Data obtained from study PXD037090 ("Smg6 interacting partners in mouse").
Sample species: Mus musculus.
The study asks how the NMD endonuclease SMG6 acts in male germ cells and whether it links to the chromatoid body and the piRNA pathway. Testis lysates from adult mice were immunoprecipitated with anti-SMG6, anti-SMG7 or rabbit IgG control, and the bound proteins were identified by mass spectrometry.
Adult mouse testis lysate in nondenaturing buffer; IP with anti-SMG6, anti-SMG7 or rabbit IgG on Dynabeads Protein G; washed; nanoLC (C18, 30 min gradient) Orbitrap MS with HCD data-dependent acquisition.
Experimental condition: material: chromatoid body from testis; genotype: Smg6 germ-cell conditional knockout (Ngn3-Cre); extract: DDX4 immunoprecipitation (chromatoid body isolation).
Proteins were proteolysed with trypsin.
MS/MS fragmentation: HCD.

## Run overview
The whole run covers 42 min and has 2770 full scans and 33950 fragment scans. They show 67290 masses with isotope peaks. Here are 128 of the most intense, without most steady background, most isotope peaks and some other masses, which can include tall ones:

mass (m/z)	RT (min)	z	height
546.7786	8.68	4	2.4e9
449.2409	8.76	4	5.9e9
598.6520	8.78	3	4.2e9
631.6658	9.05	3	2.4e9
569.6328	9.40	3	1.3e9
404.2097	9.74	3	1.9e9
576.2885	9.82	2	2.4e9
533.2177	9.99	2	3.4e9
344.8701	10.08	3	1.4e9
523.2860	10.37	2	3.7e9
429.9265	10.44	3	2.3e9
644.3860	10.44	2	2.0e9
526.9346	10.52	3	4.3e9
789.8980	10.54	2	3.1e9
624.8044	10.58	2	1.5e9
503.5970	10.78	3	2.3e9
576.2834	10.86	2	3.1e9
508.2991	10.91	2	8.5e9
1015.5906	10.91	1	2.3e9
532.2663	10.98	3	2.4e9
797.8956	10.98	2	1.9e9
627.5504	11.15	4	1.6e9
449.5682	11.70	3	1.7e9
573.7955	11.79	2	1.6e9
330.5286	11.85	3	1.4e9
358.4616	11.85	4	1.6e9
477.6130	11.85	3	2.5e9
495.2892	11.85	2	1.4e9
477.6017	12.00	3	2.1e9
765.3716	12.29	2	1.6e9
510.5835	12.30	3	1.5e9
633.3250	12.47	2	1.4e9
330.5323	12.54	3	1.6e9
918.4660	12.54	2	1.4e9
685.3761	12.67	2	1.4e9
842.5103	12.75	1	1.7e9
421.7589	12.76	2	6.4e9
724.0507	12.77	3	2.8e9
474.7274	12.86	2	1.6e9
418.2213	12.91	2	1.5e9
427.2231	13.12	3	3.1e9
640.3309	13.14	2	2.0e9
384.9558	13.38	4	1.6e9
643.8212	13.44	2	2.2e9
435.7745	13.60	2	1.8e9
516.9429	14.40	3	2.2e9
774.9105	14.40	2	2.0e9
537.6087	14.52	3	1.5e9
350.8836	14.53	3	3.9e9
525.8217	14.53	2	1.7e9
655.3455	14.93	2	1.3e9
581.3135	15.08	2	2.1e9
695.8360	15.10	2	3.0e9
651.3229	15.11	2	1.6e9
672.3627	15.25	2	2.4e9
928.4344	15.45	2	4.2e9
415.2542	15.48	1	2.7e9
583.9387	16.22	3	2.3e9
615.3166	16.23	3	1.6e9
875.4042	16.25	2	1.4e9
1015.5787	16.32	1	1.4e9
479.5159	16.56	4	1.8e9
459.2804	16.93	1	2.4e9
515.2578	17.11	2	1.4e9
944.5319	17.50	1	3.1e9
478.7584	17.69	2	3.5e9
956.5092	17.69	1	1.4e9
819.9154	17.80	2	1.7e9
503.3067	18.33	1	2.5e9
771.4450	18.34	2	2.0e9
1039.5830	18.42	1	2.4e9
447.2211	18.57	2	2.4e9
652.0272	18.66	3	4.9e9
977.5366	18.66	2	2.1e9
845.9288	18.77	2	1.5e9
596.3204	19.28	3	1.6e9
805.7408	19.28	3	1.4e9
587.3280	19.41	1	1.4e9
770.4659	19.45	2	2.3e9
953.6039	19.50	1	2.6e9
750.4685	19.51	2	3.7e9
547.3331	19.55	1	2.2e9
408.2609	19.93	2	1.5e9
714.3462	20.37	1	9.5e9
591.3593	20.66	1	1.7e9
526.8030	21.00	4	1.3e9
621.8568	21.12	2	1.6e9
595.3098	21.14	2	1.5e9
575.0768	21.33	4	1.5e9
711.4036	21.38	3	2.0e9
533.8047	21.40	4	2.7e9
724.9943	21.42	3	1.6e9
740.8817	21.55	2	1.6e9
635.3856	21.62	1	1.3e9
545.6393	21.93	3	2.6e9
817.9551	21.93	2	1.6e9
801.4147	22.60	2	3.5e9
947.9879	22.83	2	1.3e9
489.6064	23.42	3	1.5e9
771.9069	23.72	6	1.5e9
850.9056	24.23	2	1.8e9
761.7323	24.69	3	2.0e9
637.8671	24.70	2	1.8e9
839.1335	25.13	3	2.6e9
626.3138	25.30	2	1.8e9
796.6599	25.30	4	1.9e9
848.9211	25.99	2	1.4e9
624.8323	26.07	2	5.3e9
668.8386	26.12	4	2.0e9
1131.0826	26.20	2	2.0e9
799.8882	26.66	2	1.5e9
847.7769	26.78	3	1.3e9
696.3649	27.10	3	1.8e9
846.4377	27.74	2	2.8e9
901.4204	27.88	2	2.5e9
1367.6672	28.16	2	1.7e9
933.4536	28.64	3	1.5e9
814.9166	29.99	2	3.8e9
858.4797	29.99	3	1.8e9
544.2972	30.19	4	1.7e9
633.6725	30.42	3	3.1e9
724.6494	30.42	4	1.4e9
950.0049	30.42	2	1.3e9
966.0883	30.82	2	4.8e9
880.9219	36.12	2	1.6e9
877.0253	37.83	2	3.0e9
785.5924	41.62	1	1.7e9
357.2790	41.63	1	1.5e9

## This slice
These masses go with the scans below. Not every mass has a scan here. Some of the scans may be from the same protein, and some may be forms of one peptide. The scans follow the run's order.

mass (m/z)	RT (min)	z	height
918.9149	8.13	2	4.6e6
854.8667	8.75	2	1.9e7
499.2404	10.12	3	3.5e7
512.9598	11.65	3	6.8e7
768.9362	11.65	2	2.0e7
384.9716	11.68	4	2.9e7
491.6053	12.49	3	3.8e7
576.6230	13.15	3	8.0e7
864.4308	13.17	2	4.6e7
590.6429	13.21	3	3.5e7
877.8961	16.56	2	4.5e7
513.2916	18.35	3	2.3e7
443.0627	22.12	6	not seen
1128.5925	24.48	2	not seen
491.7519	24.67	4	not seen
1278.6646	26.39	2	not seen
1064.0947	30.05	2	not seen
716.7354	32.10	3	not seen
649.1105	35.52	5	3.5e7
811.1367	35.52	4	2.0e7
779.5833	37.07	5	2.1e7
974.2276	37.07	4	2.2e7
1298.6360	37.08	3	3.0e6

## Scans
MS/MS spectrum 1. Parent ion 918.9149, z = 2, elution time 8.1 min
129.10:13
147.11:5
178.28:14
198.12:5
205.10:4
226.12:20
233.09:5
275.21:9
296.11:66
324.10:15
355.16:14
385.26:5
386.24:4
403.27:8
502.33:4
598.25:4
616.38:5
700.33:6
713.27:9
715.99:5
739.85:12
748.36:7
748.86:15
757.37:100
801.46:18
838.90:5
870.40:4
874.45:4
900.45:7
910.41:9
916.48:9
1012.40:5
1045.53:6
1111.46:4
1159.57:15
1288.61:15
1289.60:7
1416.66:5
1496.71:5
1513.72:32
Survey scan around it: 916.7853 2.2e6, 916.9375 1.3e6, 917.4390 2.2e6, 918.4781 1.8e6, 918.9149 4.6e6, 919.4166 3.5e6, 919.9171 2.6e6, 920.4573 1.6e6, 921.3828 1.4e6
Match: C[Carbamidomethyl]YPQENEDGQNVQKK (prob. 99%)
Assignments: [(757.37, "y13++"), (296.11, "a2"), (1513.72, "y13"), (226.12, "int. PQ"), (801.46, "y7"), (324.10, "b2"), (1159.57, "y10"), (1288.61, "y11"), (748.86, "y13-NH3++"), (355.16, "int. PQE"), (129.10, "y1-H2O"), (713.27, "int. PQENED"), (910.41, "precursor-NH3++"), (275.21, "y2"), (916.48, "y8"), (403.27, "y3"), (748.36, "y13-H2O++"), (1045.53, "y9"), (700.33, "y12-NH3++"), (385.26, "y3-H2O"), (1416.66, "y12"), (838.90, "y14++"), (147.11, "y1"), (616.38, "y5"), (1496.71, "y13-NH3"), (198.12, "int. PQ-CO"), (502.33, "y4"), (386.24, "y3-NH3"), (598.25, "int. PQENE")]

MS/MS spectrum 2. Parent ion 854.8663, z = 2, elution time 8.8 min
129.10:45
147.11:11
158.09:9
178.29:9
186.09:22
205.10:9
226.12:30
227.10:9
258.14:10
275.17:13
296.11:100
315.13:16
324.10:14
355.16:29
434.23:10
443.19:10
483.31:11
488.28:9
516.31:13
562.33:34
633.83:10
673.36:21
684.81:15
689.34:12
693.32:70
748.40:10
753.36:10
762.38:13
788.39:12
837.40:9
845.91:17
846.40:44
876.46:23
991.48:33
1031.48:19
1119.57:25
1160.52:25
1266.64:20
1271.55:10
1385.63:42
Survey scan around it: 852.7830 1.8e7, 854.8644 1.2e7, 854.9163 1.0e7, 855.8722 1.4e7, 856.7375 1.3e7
Compared with scan 1, the neutral mass is about 128.10 Da lighter. Recurring here: that scan's b2 and y1. Moved by the same mass: scan 1's y3 to 275.17 (y2 here), y5 to 488.28 (y4 here), y7 to 673.36 (y6 here), y8 to 788.39 (y7 here), y10 to 1031.48 (y9 here).
Match: C[Carbamidomethyl]YPQENEDGQNVQK (prob. 99%)
Assignments: [(296.11, "a2"), (693.32, "y12++"), (129.10, "y1-H2O"), (1385.63, "y12"), (226.12, "int. PQ"), (355.16, "int. PQE"), (1160.52, "y10"), (186.09, "int. GQ"), (673.36, "y6"), (1031.48, "y9"), (684.81, "y12-NH3++"), (324.10, "b2"), (275.17, "y2"), (788.39, "y7"), (147.11, "y1"), (258.14, "y2-NH3"), (1271.55, "y11-NH3"), (158.09, "int. GQ-CO"), (488.28, "y4")]

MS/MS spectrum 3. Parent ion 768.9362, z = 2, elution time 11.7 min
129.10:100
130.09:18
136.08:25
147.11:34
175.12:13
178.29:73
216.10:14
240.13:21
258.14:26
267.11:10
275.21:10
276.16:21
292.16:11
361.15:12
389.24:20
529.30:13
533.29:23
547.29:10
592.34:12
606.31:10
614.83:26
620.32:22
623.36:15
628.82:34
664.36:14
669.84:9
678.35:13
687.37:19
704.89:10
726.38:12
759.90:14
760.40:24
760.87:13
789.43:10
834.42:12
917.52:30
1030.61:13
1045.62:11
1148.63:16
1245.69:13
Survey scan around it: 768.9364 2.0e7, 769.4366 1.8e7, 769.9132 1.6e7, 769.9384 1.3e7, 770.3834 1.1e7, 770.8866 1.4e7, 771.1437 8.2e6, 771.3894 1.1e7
Match: KYSQIKDATILEK (prob. 99%)
Assignments: [(129.10, "y1-H2O"), (147.11, "y1"), (917.52, "y8"), (258.14, "y2-H2O"), (136.08, "imm Y"), (276.16, "y2"), (389.24, "y3"), (687.37, "b12-NH3++"), (130.09, "y1-NH3"), (1148.63, "b10"), (623.36, "y11++"), (1030.61, "y9"), (1245.69, "y11"), (292.16, "b2"), (789.43, "y7"), (704.89, "y12++")]

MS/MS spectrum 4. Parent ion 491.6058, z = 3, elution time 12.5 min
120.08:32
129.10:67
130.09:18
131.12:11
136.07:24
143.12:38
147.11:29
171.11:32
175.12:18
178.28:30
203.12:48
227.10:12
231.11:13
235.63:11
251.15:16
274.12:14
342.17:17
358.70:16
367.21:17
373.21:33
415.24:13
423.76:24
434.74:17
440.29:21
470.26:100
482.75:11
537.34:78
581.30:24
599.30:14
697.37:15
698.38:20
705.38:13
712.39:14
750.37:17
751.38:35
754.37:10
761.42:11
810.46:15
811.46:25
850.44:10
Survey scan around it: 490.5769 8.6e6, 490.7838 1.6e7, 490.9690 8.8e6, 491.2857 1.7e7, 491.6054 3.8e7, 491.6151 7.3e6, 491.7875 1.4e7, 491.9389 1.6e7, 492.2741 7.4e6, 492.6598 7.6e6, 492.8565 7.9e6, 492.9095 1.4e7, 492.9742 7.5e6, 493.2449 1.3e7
Match: KIKDEFLEPPEK (prob. 90%)
Assignments: [(470.26, "y4"), (129.10, "y1-H2O"), (373.21, "y3"), (120.08, "imm F"), (147.11, "y1"), (581.30, "y5-H2O"), (130.09, "y1-NH3"), (599.30, "y5"), (712.39, "y6"), (235.63, "y4++"), (761.42, "b6")]

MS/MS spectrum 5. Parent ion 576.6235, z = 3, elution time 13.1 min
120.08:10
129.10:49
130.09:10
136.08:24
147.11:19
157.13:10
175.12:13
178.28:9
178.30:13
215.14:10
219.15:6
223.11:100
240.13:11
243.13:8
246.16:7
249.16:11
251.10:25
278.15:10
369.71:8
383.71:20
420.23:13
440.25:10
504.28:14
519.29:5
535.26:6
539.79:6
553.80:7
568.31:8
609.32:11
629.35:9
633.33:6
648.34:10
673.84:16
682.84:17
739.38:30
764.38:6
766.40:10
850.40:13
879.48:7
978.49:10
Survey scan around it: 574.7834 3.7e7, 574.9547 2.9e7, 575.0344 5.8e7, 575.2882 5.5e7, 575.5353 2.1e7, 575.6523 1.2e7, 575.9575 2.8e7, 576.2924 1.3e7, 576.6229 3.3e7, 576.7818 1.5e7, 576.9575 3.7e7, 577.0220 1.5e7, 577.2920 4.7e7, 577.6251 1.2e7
Match: SYIEEKKSDLDAAMK (prob. 99%)
Assignments: [(223.11, "a2"), (129.10, "y1-H2O"), (739.38, "y13++"), (251.10, "b2"), (136.08, "imm Y"), (147.11, "y1"), (682.84, "y12++"), (673.84, "y12-H2O++"), (420.23, "y4"), (850.40, "y8"), (609.32, "y11-H2O++"), (648.34, "y6"), (130.09, "y1-NH3"), (978.49, "y9"), (215.14, "int. IE-CO"), (278.15, "y2"), (243.13, "int. IE"), (553.80, "y10++"), (535.26, "y5")]

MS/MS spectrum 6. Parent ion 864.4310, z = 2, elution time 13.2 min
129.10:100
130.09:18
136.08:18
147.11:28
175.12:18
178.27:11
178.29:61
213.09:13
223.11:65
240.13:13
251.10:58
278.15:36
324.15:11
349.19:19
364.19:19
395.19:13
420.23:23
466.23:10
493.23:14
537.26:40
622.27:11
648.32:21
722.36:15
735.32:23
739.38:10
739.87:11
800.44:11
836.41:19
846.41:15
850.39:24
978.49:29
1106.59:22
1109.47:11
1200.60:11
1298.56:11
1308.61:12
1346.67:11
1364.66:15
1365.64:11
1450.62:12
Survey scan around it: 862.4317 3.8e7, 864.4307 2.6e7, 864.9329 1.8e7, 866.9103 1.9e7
Same neutral mass as scan 5, in a different charge state and at about the same time. The peaks in common include scan 5's b2, y1, y2, y4, y8, y9 and y13++.
Match: SYIEEKKSDLDAAMK (prob. 99%)
Assignments: [(129.10, "y1-H2O"), (223.11, "a2"), (251.10, "b2"), (278.15, "y2"), (978.49, "y9"), (147.11, "y1"), (850.39, "y8"), (420.23, "y4"), (1106.59, "y10"), (364.19, "b3"), (349.19, "y3"), (130.09, "y1-NH3"), (136.08, "imm Y"), (1364.66, "y12"), (493.23, "b4"), (1308.61, "b11"), (622.27, "b5"), (739.87, "y13++ iso1"), (739.38, "y13++")]

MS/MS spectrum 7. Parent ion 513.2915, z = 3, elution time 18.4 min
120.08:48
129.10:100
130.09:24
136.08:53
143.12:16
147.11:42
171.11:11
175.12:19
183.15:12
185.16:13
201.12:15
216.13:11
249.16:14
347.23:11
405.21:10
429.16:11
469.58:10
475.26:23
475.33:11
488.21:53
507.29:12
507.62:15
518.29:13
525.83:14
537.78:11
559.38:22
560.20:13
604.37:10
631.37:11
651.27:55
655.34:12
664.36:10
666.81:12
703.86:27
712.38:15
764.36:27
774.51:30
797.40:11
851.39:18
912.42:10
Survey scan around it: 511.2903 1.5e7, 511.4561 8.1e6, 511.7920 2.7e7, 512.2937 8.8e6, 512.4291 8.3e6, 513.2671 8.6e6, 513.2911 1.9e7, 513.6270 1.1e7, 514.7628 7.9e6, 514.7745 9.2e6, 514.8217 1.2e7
Match: RTDDYLSKLVTVK (prob. 99%)
Assignments: [(129.10, "y1-H2O"), (651.27, "b5"), (136.08, "imm Y"), (488.21, "b4"), (147.11, "y1"), (774.51, "y7"), (764.36, "b6"), (130.09, "y1-NH3"), (559.38, "y5"), (851.39, "b7"), (507.62, "precursor-H2O+++ iso1"), (201.12, "int. LS"), (525.83, "y9++"), (507.29, "precursor-H2O+++"), (216.13, "int. SK"), (537.78, "b9-H2O++"), (347.23, "y3")]

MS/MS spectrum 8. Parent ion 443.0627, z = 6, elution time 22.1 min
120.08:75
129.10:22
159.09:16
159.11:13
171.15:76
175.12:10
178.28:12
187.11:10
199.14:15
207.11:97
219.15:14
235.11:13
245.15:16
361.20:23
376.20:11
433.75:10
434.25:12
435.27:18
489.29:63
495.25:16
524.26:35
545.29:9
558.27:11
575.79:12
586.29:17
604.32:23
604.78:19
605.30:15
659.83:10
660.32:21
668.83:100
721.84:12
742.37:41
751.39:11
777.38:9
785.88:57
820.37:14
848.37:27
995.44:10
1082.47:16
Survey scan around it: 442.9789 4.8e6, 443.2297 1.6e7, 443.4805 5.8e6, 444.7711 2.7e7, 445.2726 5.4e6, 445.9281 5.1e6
Match: no peptide assigned

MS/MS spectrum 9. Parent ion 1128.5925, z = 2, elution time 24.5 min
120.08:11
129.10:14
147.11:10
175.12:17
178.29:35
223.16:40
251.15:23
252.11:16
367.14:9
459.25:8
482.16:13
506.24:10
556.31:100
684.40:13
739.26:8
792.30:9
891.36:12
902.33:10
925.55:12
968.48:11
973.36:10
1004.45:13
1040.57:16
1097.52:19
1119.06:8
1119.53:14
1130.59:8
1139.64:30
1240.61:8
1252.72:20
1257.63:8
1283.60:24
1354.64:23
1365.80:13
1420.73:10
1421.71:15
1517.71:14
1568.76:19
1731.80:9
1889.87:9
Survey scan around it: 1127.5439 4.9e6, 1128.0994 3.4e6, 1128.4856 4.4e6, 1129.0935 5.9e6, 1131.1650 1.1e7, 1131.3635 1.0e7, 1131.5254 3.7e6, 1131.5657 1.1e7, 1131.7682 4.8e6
Match: VFGEEDDVLIVDLQKPPTNK (prob. 99%)
Assignments: [(556.31, "y5"), (1139.64, "y10"), (1252.72, "y11"), (1040.57, "y9"), (129.10, "y1-H2O"), (684.40, "y6"), (1365.80, "y12"), (1004.45, "b9"), (925.55, "y8"), (891.36, "b8"), (120.08, "imm F"), (147.11, "y1"), (792.30, "b7"), (459.25, "y4")]

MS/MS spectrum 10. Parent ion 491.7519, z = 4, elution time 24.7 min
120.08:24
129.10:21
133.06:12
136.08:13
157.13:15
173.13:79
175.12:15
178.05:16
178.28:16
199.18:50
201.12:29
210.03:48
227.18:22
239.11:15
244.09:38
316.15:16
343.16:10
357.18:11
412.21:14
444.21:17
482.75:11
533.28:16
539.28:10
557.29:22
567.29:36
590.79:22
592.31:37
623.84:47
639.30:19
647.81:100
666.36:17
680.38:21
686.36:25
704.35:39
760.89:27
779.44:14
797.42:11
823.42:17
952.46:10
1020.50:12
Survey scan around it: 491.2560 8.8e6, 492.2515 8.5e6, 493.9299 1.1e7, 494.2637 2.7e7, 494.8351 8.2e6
Match: TVDQLINDLEHSSSIHR (prob. 99%)
Assignments: [(647.81, "y11++"), (173.13, "a2"), (199.18, "int. LI-CO"), (704.35, "y12++"), (244.09, "int. DQ"), (201.12, "b2"), (760.89, "y13++"), (686.36, "y6"), (227.18, "int. LI"), (590.79, "y10++"), (557.29, "b5"), (639.30, "y11-NH3++"), (823.42, "y7"), (444.21, "b4"), (316.15, "b3"), (533.28, "y9++"), (175.12, "y1"), (412.21, "y7++"), (357.18, "int. DQL"), (343.16, "int. VDQ"), (539.28, "b5-H2O"), (952.46, "y8")]

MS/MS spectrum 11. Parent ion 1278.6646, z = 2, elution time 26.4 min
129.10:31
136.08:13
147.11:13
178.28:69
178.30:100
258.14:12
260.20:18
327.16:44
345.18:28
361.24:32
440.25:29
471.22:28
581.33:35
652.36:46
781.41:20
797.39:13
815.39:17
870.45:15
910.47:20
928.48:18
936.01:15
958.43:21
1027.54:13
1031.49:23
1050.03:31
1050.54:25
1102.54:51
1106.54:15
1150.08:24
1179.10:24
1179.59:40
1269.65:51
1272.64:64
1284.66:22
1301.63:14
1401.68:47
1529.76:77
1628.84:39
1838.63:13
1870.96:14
Match: SAVSINDQLVKEGLASYEAGYTLK (prob. 99%)
Assignments: [(1529.76, "y14"), (1272.64, "y12"), (1102.54, "y10"), (1269.65, "precursor-H2O++"), (1401.68, "y13"), (652.36, "y6"), (327.16, "b4-H2O"), (1628.84, "y15"), (581.33, "y5"), (361.24, "y3"), (129.10, "y1-H2O"), (1050.03, "y19++"), (440.25, "b5-H2O"), (471.22, "int. INDQ"), (345.18, "b4"), (1150.08, "y21++"), (1031.49, "y9"), (1284.66, "b12"), (781.41, "y7"), (910.47, "b9-H2O"), (260.20, "y2"), (928.48, "b9"), (815.39, "b8"), (797.39, "b8-H2O"), (147.11, "y1"), (136.08, "imm Y"), (1027.54, "b10"), (258.14, "b3")]

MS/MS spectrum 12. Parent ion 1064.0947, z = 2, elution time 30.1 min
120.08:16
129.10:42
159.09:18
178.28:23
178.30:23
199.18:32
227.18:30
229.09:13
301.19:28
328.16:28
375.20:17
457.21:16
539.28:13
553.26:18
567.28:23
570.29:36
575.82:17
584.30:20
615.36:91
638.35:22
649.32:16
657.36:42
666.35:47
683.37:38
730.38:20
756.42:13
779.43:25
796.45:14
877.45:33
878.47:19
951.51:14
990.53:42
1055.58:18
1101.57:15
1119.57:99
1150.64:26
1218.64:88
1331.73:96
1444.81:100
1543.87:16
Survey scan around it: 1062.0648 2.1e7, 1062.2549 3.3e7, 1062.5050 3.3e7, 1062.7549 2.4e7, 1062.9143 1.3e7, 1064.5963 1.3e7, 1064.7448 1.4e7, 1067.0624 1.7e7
Match: ILENNVLLVELFDSRAPGK (prob. 99%)
Assignments: [(1444.81, "y13"), (1119.57, "y10"), (1331.73, "y12"), (615.36, "y6"), (1218.64, "y11"), (666.35, "b6-NH3"), (990.53, "y9"), (129.10, "y1-H2O"), (657.36, "y12-H2O++"), (683.37, "b6"), (877.45, "y8"), (199.18, "a2"), (227.18, "b2"), (301.19, "y3"), (328.16, "int. NNV"), (779.43, "b7-NH3"), (567.28, "b5-NH3"), (730.38, "y7"), (584.30, "b5"), (1055.58, "precursor-NH3++"), (1543.87, "y14"), (120.08, "imm F"), (1101.57, "y10-H2O"), (796.45, "b7"), (229.09, "int. NN")]

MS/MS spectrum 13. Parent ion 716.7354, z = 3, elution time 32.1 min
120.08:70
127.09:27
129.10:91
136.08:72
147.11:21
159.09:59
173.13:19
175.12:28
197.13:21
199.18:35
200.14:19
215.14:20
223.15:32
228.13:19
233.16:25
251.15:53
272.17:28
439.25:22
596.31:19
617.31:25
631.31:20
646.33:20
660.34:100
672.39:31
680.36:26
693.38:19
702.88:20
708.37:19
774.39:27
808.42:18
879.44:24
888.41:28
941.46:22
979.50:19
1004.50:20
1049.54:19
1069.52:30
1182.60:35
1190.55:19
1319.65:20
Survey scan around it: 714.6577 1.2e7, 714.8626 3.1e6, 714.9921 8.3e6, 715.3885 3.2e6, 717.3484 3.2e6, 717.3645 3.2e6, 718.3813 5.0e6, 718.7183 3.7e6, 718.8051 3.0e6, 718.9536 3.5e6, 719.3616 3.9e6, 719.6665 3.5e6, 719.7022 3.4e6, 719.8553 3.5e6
Match: TLKLTFESELSQVSSIIPR (prob. 90%)
Assignments: [(120.08, "imm F"), (175.12, "y1"), (272.17, "y2"), (680.36, "b12-H2O++"), (197.13, "b2-H2O"), (215.14, "b2"), (1049.54, "b9")]

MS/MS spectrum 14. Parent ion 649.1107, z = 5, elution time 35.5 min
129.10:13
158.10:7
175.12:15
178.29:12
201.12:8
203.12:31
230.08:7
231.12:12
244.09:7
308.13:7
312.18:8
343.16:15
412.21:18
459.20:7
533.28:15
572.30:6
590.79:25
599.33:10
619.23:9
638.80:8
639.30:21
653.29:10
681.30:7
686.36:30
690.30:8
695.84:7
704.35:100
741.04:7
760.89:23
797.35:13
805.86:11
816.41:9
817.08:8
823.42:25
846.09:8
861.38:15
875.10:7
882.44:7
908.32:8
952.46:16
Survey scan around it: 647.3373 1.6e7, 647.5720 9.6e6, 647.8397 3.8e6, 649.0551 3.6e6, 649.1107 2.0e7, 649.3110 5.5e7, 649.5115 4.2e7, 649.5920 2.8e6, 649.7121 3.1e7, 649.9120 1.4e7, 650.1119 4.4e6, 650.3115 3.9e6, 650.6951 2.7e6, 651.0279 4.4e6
Relative to scan 10, the neutral mass is about 1277.54 Da heavier. Recurring here: scan 10's y6, y7, y7++, y8, y9++, y10++, y12++ and y13++.
Match: MVNNC[Carbamidomethyl]SSDLEKTVDQLINDLEHSSSIHR (prob. 99%)
Assignments: [(704.35, "y12++"), (203.12, "a2"), (686.36, "y6"), (823.42, "y7"), (590.79, "y10++"), (760.89, "y13++"), (639.30, "y11-NH3++"), (412.21, "y7++"), (952.46, "y8"), (175.12, "y1"), (861.38, "b15++"), (533.28, "y9++"), (343.16, "int. VDQ"), (797.35, "b14++"), (231.12, "b2"), (599.33, "y5"), (816.41, "y14-NH3++"), (619.23, "b5"), (638.80, "y11-H2O++"), (908.32, "b8"), (817.08, "y21+++"), (201.12, "int. TV"), (846.09, "y22+++"), (312.18, "y2"), (690.30, "b12++"), (459.20, "b4"), (882.44, "y15++"), (875.10, "y23+++"), (244.09, "int. DQ"), (230.08, "int. ND"), (695.84, "y12-NH3++"), (741.04, "y19+++"), (681.30, "b12-H2O++")]

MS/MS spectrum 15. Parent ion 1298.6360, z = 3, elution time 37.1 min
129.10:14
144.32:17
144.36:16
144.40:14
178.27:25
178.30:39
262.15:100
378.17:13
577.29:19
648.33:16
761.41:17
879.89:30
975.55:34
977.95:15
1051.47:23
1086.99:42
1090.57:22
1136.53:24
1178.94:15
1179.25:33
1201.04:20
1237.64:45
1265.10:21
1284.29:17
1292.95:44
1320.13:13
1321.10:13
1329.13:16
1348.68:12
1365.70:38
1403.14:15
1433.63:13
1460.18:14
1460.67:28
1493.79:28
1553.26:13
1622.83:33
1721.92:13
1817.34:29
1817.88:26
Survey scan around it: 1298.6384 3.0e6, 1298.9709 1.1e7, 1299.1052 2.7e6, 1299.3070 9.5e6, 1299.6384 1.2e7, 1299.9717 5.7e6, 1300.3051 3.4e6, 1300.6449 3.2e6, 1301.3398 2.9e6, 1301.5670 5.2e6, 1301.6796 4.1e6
Match: MLDSTQDQTRQETHSLTEAVEKQFDTLLASLDSR (prob. 90%)
Assignments: [(262.15, "y2"), (1237.64, "y11"), (1292.95, "precursor-NH3+++"), (1086.99, "b19++"), (1365.70, "y12"), (975.55, "y9"), (1622.83, "y14"), (879.89, "b15++"), (1493.79, "y13"), (1136.53, "b20++"), (1051.47, "b18++"), (1090.57, "y10"), (1265.10, "b22++"), (1201.04, "b21++"), (577.29, "y5"), (761.41, "y7"), (648.33, "y6"), (1329.13, "b23++"), (977.95, "b17-H2O++"), (1460.18, "b25++"), (1320.13, "b23-H2O++"), (1721.92, "y15"), (1433.63, "b12"), (1348.68, "y12-NH3")]

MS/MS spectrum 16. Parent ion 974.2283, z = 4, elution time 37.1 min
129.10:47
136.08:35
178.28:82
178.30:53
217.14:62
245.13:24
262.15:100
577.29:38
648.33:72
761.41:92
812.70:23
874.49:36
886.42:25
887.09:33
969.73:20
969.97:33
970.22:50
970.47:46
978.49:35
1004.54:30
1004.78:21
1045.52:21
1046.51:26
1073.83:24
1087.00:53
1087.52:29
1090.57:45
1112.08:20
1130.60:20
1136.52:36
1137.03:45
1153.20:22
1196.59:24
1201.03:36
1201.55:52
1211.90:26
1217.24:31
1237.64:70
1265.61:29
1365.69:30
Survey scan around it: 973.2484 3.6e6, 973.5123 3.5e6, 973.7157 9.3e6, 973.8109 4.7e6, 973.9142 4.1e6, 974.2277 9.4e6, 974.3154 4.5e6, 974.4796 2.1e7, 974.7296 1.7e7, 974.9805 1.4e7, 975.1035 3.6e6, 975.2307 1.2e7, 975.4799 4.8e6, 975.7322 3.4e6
The same neutral mass as scan 15, in a different charge state and at about the same time. The peaks in common include that scan's b21++, y2, y5, y6, y7, y10, y11 and y12.
Match: MLDSTQDQTRQETHSLTEAVEKQFDTLLASLDSR (prob. 90%)
Assignments: [(262.15, "y2"), (761.41, "y7"), (648.33, "y6"), (1237.64, "y11"), (217.14, "a2"), (1087.00, "b19++"), (970.22, "precursor-NH3++++ iso1"), (970.47, "precursor-NH3++++ iso2"), (1090.57, "y10"), (577.29, "y5"), (1201.03, "b21++"), (874.49, "y8"), (1136.52, "b20++"), (969.97, "precursor-NH3++++"), (1217.24, "y32+++"), (1365.69, "y12"), (886.42, "b23+++"), (245.13, "b2"), (1112.08, "y20++"), (969.73, "precursor-H2O++++")]

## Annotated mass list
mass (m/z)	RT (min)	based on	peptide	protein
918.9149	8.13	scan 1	C[Carbamidomethyl]YPQENEDGQNVQKK	Rnf17
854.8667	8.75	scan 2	C[Carbamidomethyl]YPQENEDGQNVQK	Rnf17
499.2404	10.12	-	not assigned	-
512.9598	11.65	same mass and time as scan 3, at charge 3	KYSQIKDATILEK	Rnf17
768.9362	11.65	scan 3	KYSQIKDATILEK	Rnf17
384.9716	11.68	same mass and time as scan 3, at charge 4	KYSQIKDATILEK	Rnf17
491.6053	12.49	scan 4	KIKDEFLEPPEK	Rnf17
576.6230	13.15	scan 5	SYIEEKKSDLDAAMK	Rnf17
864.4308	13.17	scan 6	SYIEEKKSDLDAAMK	Rnf17
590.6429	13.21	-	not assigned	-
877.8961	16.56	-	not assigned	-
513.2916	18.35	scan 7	RTDDYLSKLVTVK	Rnf17
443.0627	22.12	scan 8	not assigned	-
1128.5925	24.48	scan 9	VFGEEDDVLIVDLQKPPTNK	Rnf17
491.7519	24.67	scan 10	TVDQLINDLEHSSSIHR	Rnf17
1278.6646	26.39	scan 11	SAVSINDQLVKEGLASYEAGYTLK	Rnf17
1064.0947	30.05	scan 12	ILENNVLLVELFDSRAPGK	Rnf17
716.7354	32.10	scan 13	TLKLTFESELSQVSSIIPR	Rnf17
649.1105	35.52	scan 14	MVNNC[Carbamidomethyl]SSDLEKTVDQLINDLEHSSSIHR	Rnf17
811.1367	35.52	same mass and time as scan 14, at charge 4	MVNNC[Carbamidomethyl]SSDLEKTVDQLINDLEHSSSIHR	Rnf17
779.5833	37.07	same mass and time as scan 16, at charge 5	MLDSTQDQTRQETHSLTEAVEKQFDTLLASLDSR	Rnf17
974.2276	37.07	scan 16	MLDSTQDQTRQETHSLTEAVEKQFDTLLASLDSR	Rnf17
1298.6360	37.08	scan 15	MLDSTQDQTRQETHSLTEAVEKQFDTLLASLDSR	Rnf17

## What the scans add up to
- Scans 1, 2, 3, 4, 5, 6, 7, 9, 10, 11, 12, 13, 14, 15 and 16: 13 peptides of RING finger protein 17 (Rnf17, Q99MV7). These scans cover residues 104-131, 166-199, 210-237, 260-278, 308-322, 459-471, 636-655, 801-812 and 853-895 of its 1640 residues.